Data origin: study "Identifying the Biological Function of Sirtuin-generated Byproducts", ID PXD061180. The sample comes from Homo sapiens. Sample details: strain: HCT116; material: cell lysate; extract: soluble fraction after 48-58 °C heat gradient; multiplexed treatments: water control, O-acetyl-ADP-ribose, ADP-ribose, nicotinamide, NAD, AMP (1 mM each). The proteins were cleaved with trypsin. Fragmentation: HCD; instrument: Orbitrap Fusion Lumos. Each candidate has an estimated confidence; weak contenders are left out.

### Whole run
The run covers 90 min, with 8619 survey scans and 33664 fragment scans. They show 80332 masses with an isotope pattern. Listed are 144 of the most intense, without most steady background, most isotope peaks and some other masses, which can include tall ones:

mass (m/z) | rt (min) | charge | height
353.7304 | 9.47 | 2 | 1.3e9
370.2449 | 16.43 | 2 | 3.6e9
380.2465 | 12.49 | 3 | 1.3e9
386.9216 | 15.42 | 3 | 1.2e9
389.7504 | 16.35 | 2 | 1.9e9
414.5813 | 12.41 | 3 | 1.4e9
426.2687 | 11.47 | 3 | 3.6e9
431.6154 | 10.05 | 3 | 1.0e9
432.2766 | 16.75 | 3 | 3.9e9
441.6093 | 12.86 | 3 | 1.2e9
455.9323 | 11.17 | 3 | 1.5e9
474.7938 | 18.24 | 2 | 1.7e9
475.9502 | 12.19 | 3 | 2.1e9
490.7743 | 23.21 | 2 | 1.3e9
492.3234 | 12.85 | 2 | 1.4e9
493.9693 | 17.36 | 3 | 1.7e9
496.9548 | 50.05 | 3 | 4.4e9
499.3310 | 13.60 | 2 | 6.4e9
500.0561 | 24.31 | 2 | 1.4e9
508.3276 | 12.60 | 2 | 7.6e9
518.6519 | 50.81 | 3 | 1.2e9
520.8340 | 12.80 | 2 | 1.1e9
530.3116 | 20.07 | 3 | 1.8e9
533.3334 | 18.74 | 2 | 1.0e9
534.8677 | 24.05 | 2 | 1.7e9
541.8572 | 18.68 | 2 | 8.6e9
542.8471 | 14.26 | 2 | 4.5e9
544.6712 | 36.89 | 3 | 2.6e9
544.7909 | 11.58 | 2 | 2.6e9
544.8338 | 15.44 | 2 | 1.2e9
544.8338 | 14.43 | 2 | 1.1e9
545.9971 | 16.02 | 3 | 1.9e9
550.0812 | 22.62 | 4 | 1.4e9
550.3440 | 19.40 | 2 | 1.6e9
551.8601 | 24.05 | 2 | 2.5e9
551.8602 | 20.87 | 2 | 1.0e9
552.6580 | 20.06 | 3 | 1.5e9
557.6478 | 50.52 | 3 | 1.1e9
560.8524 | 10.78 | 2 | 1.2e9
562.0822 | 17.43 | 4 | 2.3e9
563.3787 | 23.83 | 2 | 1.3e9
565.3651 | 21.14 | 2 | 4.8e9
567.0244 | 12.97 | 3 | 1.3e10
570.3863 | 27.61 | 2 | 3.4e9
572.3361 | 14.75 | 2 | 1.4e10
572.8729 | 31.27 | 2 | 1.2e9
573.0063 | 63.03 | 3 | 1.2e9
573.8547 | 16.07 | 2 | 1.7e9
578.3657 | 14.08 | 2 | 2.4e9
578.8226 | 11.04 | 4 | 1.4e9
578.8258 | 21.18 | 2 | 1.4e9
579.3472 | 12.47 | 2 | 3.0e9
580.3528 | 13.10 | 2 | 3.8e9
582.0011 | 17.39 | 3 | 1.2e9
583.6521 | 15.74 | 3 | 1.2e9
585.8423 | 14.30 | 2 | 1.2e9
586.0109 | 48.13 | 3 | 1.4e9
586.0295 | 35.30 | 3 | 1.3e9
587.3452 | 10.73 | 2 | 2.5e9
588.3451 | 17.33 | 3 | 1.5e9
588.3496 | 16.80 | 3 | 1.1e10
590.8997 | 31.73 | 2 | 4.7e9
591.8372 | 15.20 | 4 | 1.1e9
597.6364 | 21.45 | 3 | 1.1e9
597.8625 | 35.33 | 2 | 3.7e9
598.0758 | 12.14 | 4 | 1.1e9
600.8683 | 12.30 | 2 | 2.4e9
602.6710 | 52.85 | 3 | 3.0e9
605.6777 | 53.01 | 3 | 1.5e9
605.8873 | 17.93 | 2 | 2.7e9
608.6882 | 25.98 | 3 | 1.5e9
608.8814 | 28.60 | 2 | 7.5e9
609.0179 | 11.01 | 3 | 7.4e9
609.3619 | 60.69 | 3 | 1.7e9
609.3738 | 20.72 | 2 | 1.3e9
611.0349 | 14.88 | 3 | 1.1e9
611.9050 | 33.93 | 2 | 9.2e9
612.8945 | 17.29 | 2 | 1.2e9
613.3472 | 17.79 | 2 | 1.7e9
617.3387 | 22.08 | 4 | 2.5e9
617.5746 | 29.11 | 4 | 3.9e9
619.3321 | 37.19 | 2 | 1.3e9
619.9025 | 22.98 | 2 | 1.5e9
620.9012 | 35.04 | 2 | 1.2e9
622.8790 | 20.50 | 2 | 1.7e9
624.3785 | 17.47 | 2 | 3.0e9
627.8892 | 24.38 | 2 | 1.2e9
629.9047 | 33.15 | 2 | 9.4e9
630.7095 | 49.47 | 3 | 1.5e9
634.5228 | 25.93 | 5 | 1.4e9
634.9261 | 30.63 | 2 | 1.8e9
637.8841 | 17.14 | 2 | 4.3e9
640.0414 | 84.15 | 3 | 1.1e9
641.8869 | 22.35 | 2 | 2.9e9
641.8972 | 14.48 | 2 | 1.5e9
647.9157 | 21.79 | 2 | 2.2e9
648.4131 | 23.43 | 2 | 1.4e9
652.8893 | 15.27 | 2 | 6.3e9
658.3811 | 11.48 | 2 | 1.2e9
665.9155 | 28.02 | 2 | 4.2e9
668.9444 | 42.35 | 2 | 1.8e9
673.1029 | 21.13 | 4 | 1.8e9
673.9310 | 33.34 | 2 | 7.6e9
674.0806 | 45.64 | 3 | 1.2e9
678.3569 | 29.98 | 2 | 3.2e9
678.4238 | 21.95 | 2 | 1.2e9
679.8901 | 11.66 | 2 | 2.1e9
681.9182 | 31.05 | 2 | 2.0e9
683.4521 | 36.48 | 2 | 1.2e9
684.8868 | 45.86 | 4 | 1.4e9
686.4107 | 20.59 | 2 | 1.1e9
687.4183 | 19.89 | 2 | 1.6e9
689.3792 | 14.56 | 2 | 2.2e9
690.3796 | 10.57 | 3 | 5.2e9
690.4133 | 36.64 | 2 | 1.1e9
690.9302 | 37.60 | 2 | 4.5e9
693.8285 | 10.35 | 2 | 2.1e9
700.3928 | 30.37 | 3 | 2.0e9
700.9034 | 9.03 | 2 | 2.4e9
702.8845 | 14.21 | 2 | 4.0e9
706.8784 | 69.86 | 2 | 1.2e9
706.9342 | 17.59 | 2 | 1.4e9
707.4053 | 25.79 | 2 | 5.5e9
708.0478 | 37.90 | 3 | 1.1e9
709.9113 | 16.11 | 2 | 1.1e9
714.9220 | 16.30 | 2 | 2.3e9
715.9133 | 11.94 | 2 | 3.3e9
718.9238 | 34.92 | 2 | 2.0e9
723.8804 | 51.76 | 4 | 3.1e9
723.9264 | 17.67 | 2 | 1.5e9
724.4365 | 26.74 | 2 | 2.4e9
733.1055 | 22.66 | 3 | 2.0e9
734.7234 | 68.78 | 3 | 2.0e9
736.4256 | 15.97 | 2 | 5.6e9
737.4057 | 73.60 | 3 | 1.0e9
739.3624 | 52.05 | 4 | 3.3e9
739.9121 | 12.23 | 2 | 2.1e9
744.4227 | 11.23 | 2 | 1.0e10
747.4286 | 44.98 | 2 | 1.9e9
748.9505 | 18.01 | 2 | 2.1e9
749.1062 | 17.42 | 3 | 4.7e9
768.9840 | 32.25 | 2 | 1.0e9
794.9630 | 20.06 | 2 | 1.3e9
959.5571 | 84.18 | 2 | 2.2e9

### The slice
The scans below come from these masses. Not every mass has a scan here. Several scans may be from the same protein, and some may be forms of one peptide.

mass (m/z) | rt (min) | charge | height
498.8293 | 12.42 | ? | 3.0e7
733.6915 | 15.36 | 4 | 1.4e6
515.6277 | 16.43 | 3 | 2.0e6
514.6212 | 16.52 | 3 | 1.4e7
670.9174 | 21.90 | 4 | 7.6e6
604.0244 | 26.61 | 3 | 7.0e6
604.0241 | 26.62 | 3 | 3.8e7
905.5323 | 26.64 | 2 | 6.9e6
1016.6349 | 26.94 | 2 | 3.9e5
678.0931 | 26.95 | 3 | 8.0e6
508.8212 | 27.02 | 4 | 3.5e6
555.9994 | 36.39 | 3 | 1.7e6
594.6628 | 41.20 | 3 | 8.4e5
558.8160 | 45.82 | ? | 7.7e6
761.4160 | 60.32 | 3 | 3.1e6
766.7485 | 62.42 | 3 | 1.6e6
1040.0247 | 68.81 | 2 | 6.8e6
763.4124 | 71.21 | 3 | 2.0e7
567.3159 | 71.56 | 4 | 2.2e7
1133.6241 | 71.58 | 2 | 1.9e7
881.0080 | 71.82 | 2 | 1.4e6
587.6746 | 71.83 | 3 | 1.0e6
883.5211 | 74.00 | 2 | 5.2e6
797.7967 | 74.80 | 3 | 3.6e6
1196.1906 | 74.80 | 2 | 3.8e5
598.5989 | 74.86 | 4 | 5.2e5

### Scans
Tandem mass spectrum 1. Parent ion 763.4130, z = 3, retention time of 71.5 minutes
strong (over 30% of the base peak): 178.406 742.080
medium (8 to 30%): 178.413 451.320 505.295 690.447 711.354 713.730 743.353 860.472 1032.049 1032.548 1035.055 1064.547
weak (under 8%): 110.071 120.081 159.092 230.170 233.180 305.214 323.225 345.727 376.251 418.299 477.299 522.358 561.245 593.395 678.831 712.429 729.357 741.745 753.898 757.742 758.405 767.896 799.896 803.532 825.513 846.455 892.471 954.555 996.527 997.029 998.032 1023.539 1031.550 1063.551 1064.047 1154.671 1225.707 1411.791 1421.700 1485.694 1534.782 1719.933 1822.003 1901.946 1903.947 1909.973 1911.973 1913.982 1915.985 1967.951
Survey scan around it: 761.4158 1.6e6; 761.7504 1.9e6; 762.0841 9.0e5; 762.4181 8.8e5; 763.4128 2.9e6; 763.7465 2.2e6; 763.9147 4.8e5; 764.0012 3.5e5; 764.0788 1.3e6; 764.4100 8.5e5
Annotated peaks: 451.320 (y1); 522.358 (y2); 593.395 (y3); 690.447 (y4); 345.727 (y4^2); 803.532 (y5); 954.555 (y6); 1154.671 (y8); 1225.707 (y9); 1411.791 (y10); 892.471 (y13^2); 376.251 (b1); 505.295 (b2); 1485.694 (b10); 1719.933 (y13-CH4SO); 860.472 (y13-CH4SO^2); 1421.700 (b10-CH4SO); 1534.782 (b11-CH4SO); 477.299 (a2); 742.080 (precursor-CH4SO^3); 757.742 (precursor-NH3^3); 159.092 (W immonium); 305.214 (cleaved tag)
Putative peptide: [+304.2071]-AEPM[+15.9949]QWASLELPAAK[+304.2071] and a sodium ion in place of a proton (+21.982 Da), position not fixed by the fragments
Conf.: very likely, 90%
From: Cysteine and histidine-rich domain-containing protein 1 (CHORDC1, Q9UHD1)

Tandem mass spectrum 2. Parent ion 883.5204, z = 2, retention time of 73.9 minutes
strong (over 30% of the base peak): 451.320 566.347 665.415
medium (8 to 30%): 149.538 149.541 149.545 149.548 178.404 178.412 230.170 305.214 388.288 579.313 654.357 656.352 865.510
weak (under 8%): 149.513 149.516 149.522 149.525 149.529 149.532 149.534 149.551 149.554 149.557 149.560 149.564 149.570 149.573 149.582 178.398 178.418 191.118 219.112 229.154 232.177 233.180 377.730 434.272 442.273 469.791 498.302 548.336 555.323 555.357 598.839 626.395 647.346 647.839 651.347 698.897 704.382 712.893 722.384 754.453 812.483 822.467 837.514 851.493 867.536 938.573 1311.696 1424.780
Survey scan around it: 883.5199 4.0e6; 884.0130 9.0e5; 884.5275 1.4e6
Annotated peaks: 229.154 (y2); 442.273 (b1); 555.357 (b2); 626.395 (b3); 754.453 (b4); 867.536 (b5); 938.573 (b6); 498.302 (b7^2); 555.323 (b8^2); 598.839 (b9^2); 1311.696 (b10); 656.352 (b10^2); 1424.780 (b11); 712.893 (b11^2); 647.346 (b10-H2O^2); 647.839 (b10-NH3^2); 704.382 (b11-NH3^2); 305.214 (cleaved tag)
Putative peptide: [+304.2071]-HIAQLAGNSDLILP
Conf.: very likely, 90%
From: Gamma-enolase (ENO2, P09104)

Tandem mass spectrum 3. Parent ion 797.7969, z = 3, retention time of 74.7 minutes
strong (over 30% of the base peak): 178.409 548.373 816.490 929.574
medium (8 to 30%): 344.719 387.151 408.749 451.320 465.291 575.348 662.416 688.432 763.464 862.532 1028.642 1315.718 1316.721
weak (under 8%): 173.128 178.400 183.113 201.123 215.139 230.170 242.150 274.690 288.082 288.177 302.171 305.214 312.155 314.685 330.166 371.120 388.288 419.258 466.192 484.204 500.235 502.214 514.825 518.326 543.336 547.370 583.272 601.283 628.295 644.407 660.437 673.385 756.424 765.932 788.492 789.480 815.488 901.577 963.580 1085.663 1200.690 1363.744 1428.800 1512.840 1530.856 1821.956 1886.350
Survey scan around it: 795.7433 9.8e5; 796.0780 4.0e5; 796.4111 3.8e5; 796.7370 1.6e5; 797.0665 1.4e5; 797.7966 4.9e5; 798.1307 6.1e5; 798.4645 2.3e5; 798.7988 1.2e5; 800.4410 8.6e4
Annotated peaks: 451.320 (y1); 548.373 (y2); 274.690 (y2^2); 662.416 (y3); 763.464 (y4); 862.532 (y5); 963.580 (y6); 1363.744 (y10); 419.258 (b1); 518.326 (b2); 575.348 (b3); 688.432 (b4); 816.490 (b5); 929.574 (b6); 1028.642 (b7); 1085.663 (b8); 1200.690 (b9); 1315.718 (b10); 1428.800 (b11); 644.407 (y3-H2O); 660.437 (a4); 788.492 (a5); 901.577 (a6); 173.128 (int(TV-CO)); 183.113 (int(TV-H2O)); 201.123 (int(TV)); 215.139 (int(LT)); 242.150 (int(IQ)); 288.082 (int(GDD)); 302.171 (int(TVT)); 312.155 (int(DLT-H2O)); 330.166 (int(DLT)); 387.151 (int(VGDD)); 305.214 (cleaved tag); 1316.721 (b10 M+1)
Putative peptide: [+304.2071]-NVGIQIVGDDLTVTNPK[+304.2071]
Conf.: near certain, 99%
From: Gamma-enolase (ENO2, P09104)

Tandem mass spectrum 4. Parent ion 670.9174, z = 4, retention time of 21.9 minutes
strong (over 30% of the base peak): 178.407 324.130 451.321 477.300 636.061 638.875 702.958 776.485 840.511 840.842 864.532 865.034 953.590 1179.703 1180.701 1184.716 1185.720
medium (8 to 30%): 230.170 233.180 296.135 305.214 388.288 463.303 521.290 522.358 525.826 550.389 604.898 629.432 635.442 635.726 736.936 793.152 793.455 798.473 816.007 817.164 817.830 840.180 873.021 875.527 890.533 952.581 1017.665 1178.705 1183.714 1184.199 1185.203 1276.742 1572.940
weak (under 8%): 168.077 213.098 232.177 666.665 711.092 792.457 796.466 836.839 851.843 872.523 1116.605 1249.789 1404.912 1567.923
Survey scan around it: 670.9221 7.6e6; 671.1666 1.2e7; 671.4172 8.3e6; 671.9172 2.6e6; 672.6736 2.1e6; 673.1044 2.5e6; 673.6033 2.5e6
Annotated peaks: 451.321 (y1); 550.389 (y2); 776.485 (y4); 604.898 (y5^2); 1404.912 (y7); 702.958 (y7^2); 816.007 (y9^2); 864.532 (y10^2); 521.290 (b2); 953.590 (b3); 477.300 (b3^2); 525.826 (b4^2); 1276.742 (b6); 638.875 (b6^2); 736.936 (b8^2); 635.726 (b9^3); 711.092 (b11^3); 666.665 (precursor-NH3^4); 629.432 (int(PVK[+304.2071])); 952.581 (int(PPEPVK[+304.2071])); 305.214 (cleaved tag); 636.061 (b9^3 M+1); 865.034 (y10^2 M+1)
Putative peptide: [+304.2071]-SEK[+304.2071]PPEPVK[+304.2071]PEVK[+304.2071]
Conf.: near certain, 99%
From: Cysteine and histidine-rich domain-containing protein 1 (CHORDC1, Q9UHD1)

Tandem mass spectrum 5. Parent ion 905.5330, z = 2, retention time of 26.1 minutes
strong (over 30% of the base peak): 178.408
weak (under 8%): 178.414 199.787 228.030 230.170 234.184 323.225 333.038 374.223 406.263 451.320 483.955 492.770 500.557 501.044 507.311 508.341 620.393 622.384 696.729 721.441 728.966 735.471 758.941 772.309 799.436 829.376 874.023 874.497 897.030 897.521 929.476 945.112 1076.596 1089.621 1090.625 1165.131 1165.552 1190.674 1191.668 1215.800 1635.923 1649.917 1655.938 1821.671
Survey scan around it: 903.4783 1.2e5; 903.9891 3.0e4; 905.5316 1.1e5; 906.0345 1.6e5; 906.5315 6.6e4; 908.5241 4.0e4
Annotated peaks: 451.320 (y1); 508.341 (y2); 622.384 (y3); 735.471 (y4); 1089.621 (y7); 1190.674 (y8); 406.263 (b1); 507.311 (b2); 620.393 (b3); 721.441 (b4)
Putative peptide: [+304.2071]-TTITPQEINGK[+304.2071]
Conf.: very likely, 90%
From: Alpha-actinin-1 (ACTN1, P12814)

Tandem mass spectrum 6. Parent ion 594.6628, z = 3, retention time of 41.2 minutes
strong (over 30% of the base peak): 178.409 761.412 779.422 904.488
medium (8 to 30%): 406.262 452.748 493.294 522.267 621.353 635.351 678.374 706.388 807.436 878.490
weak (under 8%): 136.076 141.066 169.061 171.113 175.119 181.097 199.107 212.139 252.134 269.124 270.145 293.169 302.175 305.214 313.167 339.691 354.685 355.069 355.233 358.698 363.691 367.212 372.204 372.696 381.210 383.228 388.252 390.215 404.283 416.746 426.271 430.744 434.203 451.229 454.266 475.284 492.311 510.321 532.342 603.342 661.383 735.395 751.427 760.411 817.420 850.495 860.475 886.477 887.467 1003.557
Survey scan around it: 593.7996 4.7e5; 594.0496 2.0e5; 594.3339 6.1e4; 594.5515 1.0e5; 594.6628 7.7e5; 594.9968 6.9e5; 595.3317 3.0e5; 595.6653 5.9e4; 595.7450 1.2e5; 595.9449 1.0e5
Annotated peaks: 175.119 (y1); 451.229 (y3); 522.267 (y4); 635.351 (y5); 706.388 (y6); 807.436 (y7); 904.488 (y8); 452.748 (y8^2); 1003.557 (y9); 406.262 (b1); 493.294 (b2); 621.353 (b3); 678.374 (b4); 779.422 (b5); 878.490 (b6); 434.203 (y3-NH3); 886.477 (y8-H2O); 887.467 (y8-NH3); 475.284 (b2-H2O); 603.342 (b3-H2O); 761.412 (b5-H2O); 860.475 (b6-H2O); 751.427 (a5); 850.495 (a6); 171.113 (int(PT-CO)); 181.097 (int(PT-H2O)); 199.107 (int(PT)); 252.134 (int(PTA-H2O)); 270.145 (int(PTA)); 383.228 (int(PTAL)); 454.266 (int(PTALA)); 305.214 (cleaved tag)
Putative peptide: [+304.2071]-TSQGTVPTALAFER
Conf.: near certain, 99%
From: Glutamine and serine-rich protein 1 (QSER1, Q2KHR3)

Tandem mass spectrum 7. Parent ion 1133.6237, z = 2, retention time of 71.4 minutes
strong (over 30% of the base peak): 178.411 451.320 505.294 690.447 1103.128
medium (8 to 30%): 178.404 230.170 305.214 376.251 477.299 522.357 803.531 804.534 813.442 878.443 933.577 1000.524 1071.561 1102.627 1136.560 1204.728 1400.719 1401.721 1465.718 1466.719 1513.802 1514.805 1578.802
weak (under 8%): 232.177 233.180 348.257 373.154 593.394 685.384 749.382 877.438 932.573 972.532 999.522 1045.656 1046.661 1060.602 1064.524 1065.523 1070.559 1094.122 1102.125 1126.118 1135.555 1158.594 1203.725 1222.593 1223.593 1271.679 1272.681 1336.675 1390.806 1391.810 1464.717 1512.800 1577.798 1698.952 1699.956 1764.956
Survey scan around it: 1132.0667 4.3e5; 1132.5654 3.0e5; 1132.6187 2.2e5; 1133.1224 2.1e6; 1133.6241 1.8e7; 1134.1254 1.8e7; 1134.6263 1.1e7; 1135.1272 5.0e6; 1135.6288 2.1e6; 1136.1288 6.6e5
Compared with scan 1, this peptide measures about 21.98 Da lighter. Shared peaks include that scan's b1, b2, y1, y2, y3, y4 and y5. Shifted by that mass: scan 1's y6 to 932.573, y9 to 1203.725.
Annotated peaks: 451.320 (y1); 522.357 (y2); 593.394 (y3); 690.447 (y4); 803.531 (y5); 932.573 (y6); 1045.656 (y7); 1203.725 (y9); 376.251 (b1); 505.294 (b2); 749.382 (b4); 877.438 (b5); 685.384 (b4-CH4SO); 813.442 (b5-CH4SO); 999.522 (b6-CH4SO); 1070.559 (b7-CH4SO); 1512.800 (b11-CH4SO); 348.257 (a1); 477.299 (a2); 373.154 (int(PM[+15.9949]Q)); 305.214 (cleaved tag); 804.534 (y5 M+1)
Putative peptide: [+304.2071]-AEPM[+15.9949]QWASLELPAAK[+304.2071]
Conf.: near certain, 99%
From: Cysteine and histidine-rich domain-containing protein 1 (CHORDC1, Q9UHD1)

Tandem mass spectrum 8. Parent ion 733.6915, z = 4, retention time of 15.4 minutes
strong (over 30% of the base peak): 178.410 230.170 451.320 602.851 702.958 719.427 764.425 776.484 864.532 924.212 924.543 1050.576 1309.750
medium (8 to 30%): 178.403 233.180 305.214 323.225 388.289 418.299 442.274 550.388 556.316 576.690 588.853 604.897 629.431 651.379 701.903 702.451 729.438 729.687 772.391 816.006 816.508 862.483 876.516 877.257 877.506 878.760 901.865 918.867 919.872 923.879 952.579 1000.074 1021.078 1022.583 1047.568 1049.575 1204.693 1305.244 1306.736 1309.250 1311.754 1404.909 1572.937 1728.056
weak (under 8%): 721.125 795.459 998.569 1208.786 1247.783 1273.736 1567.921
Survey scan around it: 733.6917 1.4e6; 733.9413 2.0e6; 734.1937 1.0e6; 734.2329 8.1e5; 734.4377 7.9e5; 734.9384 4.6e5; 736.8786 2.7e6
Compared with scan 4, this peptide measures about 251.10 Da heavier. Recurring here: that scan's y1, y2, y4, y5^2, y7, y7^2, y9^2 and y10^2. Shifted by that mass, divided by the ion's charge: scan 4's b2 to 772.391 (b4 here), b3 to 1204.693 (b5 here), b3^2 to 602.851 (b5^2 here), b4^2 to 651.379 (b6^2 here), b6^2 to 764.425 (b8^2 here).
Annotated peaks: 451.320 (y1); 550.388 (y2); 776.484 (y4); 1208.786 (y5); 604.897 (y5^2); 1404.909 (y7); 702.958 (y7^2); 816.006 (y9^2); 1728.056 (y10); 864.532 (y10^2); 576.690 (y10^3); 442.274 (b1); 556.316 (b2); 772.391 (b4); 1204.693 (b5); 602.851 (b5^2); 651.379 (b6^2); 764.425 (b8^2); 862.483 (b10^2); 719.427 (b11^3); 729.438 (precursor-NH3^4); 629.431 (int(PVK[+304.2071])); 952.579 (int(PPEPVK[+304.2071])); 305.214 (cleaved tag); 729.687 (precursor-NH3^4 M+1); 816.508 (y9^2 M+1)
Putative peptide: [+304.2071]-HNSEK[+304.2071]PPEPVK[+304.2071]PEVK[+304.2071]
Conf.: near certain, 99%
From: Cysteine and histidine-rich domain-containing protein 1 (CHORDC1, Q9UHD1)

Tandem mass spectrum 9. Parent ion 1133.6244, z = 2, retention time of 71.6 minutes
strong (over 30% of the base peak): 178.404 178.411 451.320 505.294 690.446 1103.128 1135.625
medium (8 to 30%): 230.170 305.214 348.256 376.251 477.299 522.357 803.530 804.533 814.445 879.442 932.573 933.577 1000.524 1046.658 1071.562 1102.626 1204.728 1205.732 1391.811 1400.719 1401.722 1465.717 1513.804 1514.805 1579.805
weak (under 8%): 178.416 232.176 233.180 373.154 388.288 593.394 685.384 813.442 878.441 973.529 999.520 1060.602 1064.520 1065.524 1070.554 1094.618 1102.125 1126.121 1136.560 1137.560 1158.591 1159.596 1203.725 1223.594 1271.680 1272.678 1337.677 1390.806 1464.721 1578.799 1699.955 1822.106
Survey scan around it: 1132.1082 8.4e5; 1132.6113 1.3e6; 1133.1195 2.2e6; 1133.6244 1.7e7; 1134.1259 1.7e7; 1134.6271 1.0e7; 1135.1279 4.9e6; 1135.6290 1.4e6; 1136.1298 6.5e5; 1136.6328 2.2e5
Same precursor as scan 7 and at about the same time. The peaks in common include scan 7's b2, y1, y2, y3, y4, y5, y6 and y9.
Annotated peaks: 451.320 (y1); 522.357 (y2); 593.394 (y3); 690.446 (y4); 803.530 (y5); 932.573 (y6); 1203.725 (y9); 376.251 (b1); 505.294 (b2); 685.384 (b4-CH4SO); 813.442 (b5-CH4SO); 999.520 (b6-CH4SO); 1070.554 (b7-CH4SO); 348.256 (a1); 477.299 (a2); 373.154 (int(PM[+15.9949]Q)); 305.214 (cleaved tag); 804.533 (y5 M+1); 933.577 (y6 M+1)
Putative peptide: [+304.2071]-AEPM[+15.9949]QWASLELPAAK[+304.2071]
Conf.: near certain, 99%
From: Cysteine and histidine-rich domain-containing protein 1 (CHORDC1, Q9UHD1)

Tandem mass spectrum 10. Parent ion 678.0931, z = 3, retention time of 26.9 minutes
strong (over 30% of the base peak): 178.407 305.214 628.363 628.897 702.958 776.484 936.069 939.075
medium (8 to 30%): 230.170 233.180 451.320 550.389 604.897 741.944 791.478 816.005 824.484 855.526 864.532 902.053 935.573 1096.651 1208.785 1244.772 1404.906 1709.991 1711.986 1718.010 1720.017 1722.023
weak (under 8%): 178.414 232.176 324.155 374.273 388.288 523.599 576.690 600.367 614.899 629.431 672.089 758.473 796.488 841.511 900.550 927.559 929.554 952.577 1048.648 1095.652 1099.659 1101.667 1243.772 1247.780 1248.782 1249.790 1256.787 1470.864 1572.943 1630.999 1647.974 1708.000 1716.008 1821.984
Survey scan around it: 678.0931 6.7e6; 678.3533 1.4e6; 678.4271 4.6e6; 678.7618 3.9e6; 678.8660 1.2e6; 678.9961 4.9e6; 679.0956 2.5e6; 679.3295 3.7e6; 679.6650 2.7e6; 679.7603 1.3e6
Against scan 4, the neutral mass is about 648.38 Da lighter. Shared peaks include that scan's y1, y2, y4, y5^2, y7, y7^2 and y9^2. Moved by the same mass: scan 4's b6 to 628.363 (b3 here).
Annotated peaks: 451.320 (y1); 550.389 (y2); 776.484 (y4); 1208.785 (y5); 604.897 (y5^2); 1404.906 (y7); 702.958 (y7^2); 1630.999 (y9); 816.005 (y9^2); 628.363 (b3); 824.484 (b5); 1256.787 (b6); 628.897 (b6^2); 741.944 (b8^2); 791.478 (b9^2); 758.473 (y4-H2O); 374.273 (a1); 600.367 (a3); 796.488 (a5); 672.089 (precursor-H2O^3); 324.155 (int(PEP)); 629.431 (int(PVK[+304.2071])); 855.526 (int(PEPVK[+304.2071])); 952.577 (int(PEPVK[+304.2071]P)); 305.214 (cleaved tag)
Putative peptide: [+304.2071]-PPEPVK[+304.2071]PEVK[+304.2071]
Conf.: near certain, 99%
From: Cysteine and histidine-rich domain-containing protein 1 (CHORDC1, Q9UHD1)

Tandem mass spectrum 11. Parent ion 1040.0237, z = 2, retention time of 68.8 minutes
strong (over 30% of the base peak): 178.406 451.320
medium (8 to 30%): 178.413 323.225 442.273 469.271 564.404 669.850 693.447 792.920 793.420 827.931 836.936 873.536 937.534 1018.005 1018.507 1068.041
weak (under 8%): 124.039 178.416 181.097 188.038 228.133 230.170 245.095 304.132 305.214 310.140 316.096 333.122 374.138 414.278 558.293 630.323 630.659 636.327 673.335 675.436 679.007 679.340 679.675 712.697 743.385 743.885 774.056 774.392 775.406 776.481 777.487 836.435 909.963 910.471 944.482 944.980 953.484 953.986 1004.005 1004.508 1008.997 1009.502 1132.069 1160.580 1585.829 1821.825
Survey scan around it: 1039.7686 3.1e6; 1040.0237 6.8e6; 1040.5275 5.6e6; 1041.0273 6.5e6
Annotated peaks: none
Putative peptide: no reliable match

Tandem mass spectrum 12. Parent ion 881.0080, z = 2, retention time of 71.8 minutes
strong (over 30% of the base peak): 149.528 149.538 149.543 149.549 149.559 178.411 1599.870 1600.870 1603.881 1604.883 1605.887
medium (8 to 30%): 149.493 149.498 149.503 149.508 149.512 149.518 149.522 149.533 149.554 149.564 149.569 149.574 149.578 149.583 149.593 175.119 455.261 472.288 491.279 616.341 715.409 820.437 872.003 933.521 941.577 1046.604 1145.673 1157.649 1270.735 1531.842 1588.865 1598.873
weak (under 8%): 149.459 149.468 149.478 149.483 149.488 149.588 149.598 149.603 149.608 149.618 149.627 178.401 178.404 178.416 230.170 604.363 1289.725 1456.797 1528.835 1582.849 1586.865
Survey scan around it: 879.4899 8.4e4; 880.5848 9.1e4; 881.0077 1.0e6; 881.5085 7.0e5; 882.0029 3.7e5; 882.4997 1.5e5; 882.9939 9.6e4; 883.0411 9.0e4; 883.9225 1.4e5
Annotated peaks: 175.119 (y1); 472.288 (y4); 616.341 (y6); 715.409 (y7); 941.577 (y9); 1157.649 (y11); 1270.735 (y12); 491.279 (b2); 604.363 (b3); 820.437 (b5); 933.521 (b6); 1046.604 (b7); 1145.673 (b8); 1289.725 (b10); 455.261 (y4-NH3); 872.003 (precursor-H2O^2)
Putative peptide: [+304.2071]-GEISELLVGSPSIR
Conf.: near certain, 99%
From: BSD domain-containing protein 1 (BSDC1, Q9NW68)

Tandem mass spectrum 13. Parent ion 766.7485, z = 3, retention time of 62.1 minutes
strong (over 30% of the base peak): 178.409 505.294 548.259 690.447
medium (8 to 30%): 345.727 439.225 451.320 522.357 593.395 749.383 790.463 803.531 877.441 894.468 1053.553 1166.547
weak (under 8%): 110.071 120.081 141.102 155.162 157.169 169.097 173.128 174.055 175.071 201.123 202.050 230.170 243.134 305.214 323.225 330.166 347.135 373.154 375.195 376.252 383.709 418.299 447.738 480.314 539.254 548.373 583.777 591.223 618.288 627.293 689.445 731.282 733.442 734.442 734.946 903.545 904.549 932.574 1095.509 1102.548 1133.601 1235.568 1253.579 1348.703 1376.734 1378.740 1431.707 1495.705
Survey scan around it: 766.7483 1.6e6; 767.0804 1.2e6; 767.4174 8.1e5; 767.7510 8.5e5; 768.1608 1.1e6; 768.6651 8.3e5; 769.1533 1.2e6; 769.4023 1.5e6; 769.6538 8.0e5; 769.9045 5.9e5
Relative to scan 9, the neutral mass is about 31.99 Da heavier. Recurring here: that scan's b1, b2, y1, y2, y3, y4, y5 and y6.
Annotated peaks: 451.320 (y1); 522.357 (y2); 593.395 (y3); 690.447 (y4); 345.727 (y4^2); 803.531 (y5); 932.574 (y6); 376.252 (b1); 505.294 (b2); 749.383 (b4); 877.441 (b5); 1095.509 (b6); 1166.547 (b7); 1253.579 (b8); 1495.705 (b10); 1102.548 (b7-CH4SO); 1235.568 (b8-H2O); 1431.707 (b10-CH4SO); 141.102 (int(PA-CO)); 169.097 (int(PA)); 173.128 (int(SL-CO)); 201.123 (int(SL)); 243.134 (int(LE)); 330.166 (int(SLE)); 347.135 (int(QW[+31.9898])); 373.154 (int(PM[+15.9949]Q)); 591.223 (int(PM[+15.9949]QW[+31.9898])); 305.214 (cleaved tag)
Putative peptide: [+304.2071]-AEPM[+15.9949]QW[+31.9898]ASLELPAAK[+304.2071]
Conf.: very likely, 90%
From: Cysteine and histidine-rich domain-containing protein 1 (CHORDC1, Q9UHD1)

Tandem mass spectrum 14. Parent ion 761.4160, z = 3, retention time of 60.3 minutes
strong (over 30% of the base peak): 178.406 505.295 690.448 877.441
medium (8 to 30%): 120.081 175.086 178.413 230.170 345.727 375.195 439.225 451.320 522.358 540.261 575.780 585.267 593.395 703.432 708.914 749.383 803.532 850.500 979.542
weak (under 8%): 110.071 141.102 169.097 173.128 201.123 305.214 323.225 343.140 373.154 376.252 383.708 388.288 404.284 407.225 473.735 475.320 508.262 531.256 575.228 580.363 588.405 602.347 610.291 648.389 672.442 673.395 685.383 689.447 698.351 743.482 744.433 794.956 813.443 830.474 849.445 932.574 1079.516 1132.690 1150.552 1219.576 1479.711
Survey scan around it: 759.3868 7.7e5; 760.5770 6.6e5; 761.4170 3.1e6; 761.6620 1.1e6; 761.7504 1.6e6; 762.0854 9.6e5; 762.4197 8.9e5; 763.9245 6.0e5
Relative to scan 9, the neutral mass is about 15.99 Da heavier. Shared peaks include that scan's b1, b2, y1, y2, y3, y4, y5 and y6.
Annotated peaks: 451.320 (y1); 522.358 (y2); 593.395 (y3); 690.448 (y4); 345.727 (y4^2); 803.532 (y5); 932.574 (y6); 1132.690 (y8); 376.252 (b1); 505.295 (b2); 602.347 (b3); 749.383 (b4); 877.441 (b5); 1079.516 (b6); 1150.552 (b7); 1479.711 (b10); 672.442 (y4-H2O); 685.383 (b4-CH4SO); 813.443 (b5-CH4SO); 1219.576 (b8-H2O); 849.445 (a5); 141.102 (int(PA-CO)); 169.097 (int(PA)); 173.128 (int(SL-CO)); 201.123 (int(SL)); 373.154 (int(PM[+15.9949]Q)); 575.228 (int(PM[+15.9949]QW[+15.9949])); 305.214 (cleaved tag)
Putative peptide: [+304.2071]-AEPM[+15.9949]QW[+15.9949]ASLELPAAK[+304.2071]
Conf.: very likely, 90%
From: Cysteine and histidine-rich domain-containing protein 1 (CHORDC1, Q9UHD1)

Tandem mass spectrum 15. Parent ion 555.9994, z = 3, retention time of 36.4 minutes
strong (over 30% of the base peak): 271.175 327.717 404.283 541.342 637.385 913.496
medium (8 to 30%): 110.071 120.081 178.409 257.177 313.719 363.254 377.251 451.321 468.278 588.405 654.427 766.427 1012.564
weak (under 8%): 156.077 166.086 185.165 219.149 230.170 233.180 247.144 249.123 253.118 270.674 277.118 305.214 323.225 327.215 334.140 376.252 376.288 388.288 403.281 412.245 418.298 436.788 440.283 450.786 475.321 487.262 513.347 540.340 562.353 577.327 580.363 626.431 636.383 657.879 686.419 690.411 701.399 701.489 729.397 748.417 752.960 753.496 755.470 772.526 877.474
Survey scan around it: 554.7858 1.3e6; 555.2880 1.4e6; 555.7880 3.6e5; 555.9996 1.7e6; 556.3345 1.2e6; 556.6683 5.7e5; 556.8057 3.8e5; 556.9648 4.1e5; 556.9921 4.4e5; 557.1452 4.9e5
Annotated peaks: 451.321 (y1); 580.363 (y2); 637.385 (y3); 766.427 (y4); 913.496 (y5); 1012.564 (y6); 404.283 (b1); 541.342 (b2); 271.175 (b2^2); 654.427 (b3); 327.717 (b3^2); 753.496 (b4); 377.251 (b4^2); 450.786 (b5^2); 562.353 (y2-H2O); 748.417 (y4-H2O); 376.288 (a1); 513.347 (a2); 626.431 (a3); 219.149 (int(VF-CO)); 247.144 (int(VF)); 249.123 (int(FE-CO)); 277.118 (int(FE)); 334.140 (int(FEG)); 110.071 (H immonium); 120.081 (F immonium); 305.214 (cleaved tag)
Putative peptide: [+304.2071]-VHIVFEGEK[+304.2071]
Conf.: near certain, 99%
From: Cysteine and histidine-rich domain-containing protein 1 (CHORDC1, Q9UHD1)

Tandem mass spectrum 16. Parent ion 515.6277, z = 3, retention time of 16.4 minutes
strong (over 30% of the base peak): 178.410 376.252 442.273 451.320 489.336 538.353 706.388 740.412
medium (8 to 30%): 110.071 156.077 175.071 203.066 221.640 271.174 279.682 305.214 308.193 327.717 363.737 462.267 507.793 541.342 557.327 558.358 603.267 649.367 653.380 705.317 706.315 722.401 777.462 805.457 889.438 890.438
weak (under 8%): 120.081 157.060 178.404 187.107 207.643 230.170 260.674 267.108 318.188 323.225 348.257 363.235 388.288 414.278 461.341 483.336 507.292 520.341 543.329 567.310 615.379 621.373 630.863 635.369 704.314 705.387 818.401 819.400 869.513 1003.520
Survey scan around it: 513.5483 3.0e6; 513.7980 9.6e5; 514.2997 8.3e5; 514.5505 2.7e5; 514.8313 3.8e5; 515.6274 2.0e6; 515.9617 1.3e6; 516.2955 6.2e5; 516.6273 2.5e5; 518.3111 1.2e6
Annotated peaks: 603.267 (y6); 704.314 (y7); 442.273 (b1); 221.640 (b1^2); 541.342 (b2); 271.174 (b2^2); 327.717 (b3^2); 363.235 (b4^2); 414.278 (a1); 110.071 (H immonium); 305.214 (cleaved tag); 363.737 (b4^2 M+1); 705.317 (y7 M+1); 706.315 (y7 M+2)
Putative peptide: [+304.2071]-HVLALTGC[+57.0215]GPGR selected as M+3
Conf.: toss-up, 45%
Other candidates: other [toss-up, 55%]
From: Protein HGH1 homolog (HGH1, Q9BTY7), if the peptide is right

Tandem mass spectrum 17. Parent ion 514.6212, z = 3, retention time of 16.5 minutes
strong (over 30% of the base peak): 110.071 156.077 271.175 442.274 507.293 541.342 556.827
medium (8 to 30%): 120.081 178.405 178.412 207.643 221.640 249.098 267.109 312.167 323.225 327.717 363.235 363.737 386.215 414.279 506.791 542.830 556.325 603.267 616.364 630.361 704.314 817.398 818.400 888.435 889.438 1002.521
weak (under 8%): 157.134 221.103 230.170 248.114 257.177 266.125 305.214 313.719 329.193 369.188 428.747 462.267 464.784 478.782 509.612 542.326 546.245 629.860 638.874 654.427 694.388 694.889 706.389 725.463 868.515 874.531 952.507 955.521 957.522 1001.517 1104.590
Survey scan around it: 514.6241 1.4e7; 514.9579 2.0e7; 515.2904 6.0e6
Annotated peaks: 329.193 (y3); 386.215 (y4); 546.245 (y5); 603.267 (y6); 704.314 (y7); 817.398 (y8); 888.435 (y9); 1001.517 (y10); 442.274 (b1); 221.640 (b1^2); 541.342 (b2); 271.175 (b2^2); 654.427 (b3); 327.717 (b3^2); 725.463 (b4); 363.235 (b4^2); 312.167 (y3-NH3); 369.188 (y4-NH3); 414.279 (a1); 110.071 (H immonium); 305.214 (cleaved tag)
Putative peptide: [+304.2071]-HVLALTGC[+57.0215]GPGR
Conf.: near certain, 99%
From: Protein HGH1 homolog (HGH1, Q9BTY7)

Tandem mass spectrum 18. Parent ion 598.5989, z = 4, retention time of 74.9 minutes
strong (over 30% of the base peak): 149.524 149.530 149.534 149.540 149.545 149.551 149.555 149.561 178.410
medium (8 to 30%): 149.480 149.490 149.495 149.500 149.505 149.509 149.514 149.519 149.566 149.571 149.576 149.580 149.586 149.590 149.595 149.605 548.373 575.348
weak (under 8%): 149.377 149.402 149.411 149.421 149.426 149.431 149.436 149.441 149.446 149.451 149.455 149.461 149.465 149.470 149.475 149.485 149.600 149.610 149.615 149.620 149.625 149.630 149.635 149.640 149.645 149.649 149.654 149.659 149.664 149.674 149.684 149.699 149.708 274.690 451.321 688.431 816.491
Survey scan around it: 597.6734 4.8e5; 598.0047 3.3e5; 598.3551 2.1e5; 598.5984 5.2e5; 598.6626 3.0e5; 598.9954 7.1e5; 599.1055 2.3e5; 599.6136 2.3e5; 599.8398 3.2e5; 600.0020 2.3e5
Annotated peaks: 451.321 (y1); 548.373 (y2); 274.690 (y2^2); 575.348 (b3); 688.431 (b4); 816.491 (b5)
Putative peptide: [+304.2071]-NVGIQIVGDDLTVTNPK[+304.2071]
Conf.: long shot, 35%
Other candidates: other [likely, 65%]
From: Gamma-enolase (ENO2, P09104), if the peptide is right

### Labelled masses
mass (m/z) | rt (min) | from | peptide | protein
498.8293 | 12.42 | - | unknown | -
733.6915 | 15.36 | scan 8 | [+304.2071]-HNSEK[+304.2071]PPEPVK[+304.2071]PEVK[+304.2071] | CHORDC1
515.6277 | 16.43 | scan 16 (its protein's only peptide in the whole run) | [+304.2071]-HVLALTGC[+57.0215]GPGR selected as M+3 (only a guess) | HGH1, if the peptide is right (rests on one peptide)
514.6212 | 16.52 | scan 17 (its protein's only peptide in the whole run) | [+304.2071]-HVLALTGC[+57.0215]GPGR | HGH1 (rests on one peptide)
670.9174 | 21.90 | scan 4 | [+304.2071]-SEK[+304.2071]PPEPVK[+304.2071]PEVK[+304.2071] | CHORDC1
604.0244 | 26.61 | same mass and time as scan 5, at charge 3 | [+304.2071]-TTITPQEINGK[+304.2071] | ACTN1
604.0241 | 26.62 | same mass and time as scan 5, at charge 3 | [+304.2071]-TTITPQEINGK[+304.2071] | ACTN1
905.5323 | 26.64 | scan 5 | [+304.2071]-TTITPQEINGK[+304.2071] | ACTN1
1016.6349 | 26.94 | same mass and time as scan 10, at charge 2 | [+304.2071]-PPEPVK[+304.2071]PEVK[+304.2071] | CHORDC1
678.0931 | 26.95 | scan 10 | [+304.2071]-PPEPVK[+304.2071]PEVK[+304.2071] | CHORDC1
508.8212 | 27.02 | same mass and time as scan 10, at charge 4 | [+304.2071]-PPEPVK[+304.2071]PEVK[+304.2071] | CHORDC1
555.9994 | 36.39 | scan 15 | [+304.2071]-VHIVFEGEK[+304.2071] | CHORDC1
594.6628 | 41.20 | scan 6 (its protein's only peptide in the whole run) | [+304.2071]-TSQGTVPTALAFER | QSER1 (rests on one peptide)
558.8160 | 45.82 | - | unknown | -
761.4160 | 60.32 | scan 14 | [+304.2071]-AEPM[+15.9949]QW[+15.9949]ASLELPAAK[+304.2071] | CHORDC1
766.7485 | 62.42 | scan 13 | [+304.2071]-AEPM[+15.9949]QW[+31.9898]ASLELPAAK[+304.2071] | CHORDC1
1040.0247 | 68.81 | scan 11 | unknown | -
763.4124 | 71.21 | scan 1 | [+304.2071]-AEPM[+15.9949]QWASLELPAAK[+304.2071] plus a sodium ion in place of a proton (+21.982 Da), site not determined | CHORDC1
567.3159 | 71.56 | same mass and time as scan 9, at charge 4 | [+304.2071]-AEPM[+15.9949]QWASLELPAAK[+304.2071] | CHORDC1
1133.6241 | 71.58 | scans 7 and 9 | [+304.2071]-AEPM[+15.9949]QWASLELPAAK[+304.2071] | CHORDC1
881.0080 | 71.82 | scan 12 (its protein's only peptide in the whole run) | [+304.2071]-GEISELLVGSPSIR | BSDC1 (rests on one peptide)
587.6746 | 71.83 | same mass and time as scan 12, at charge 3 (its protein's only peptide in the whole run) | [+304.2071]-GEISELLVGSPSIR | BSDC1 (rests on one peptide)
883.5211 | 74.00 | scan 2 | [+304.2071]-HIAQLAGNSDLILP | ENO2
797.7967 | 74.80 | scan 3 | [+304.2071]-NVGIQIVGDDLTVTNPK[+304.2071] | ENO2
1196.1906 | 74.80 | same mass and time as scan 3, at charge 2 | [+304.2071]-NVGIQIVGDDLTVTNPK[+304.2071] | ENO2
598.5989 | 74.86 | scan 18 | [+304.2071]-NVGIQIVGDDLTVTNPK[+304.2071] (only a guess) | ENO2, if the peptide is right

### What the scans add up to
- Scans 1, 4, 7, 8, 9, 10, 13, 14 and 15: 5 peptides of Cysteine and histidine-rich domain-containing protein 1 (CHORDC1, Q9UHD1). These scans cover residues 64-78, 266-274 and 307-321 of its 332 residues.
- Scans 2 and 3: 2 peptides of Gamma-enolase (ENO2, P09104). These scans cover residues 133-146 and 310-326 of its 434 residues. Scan 18 may belong here too.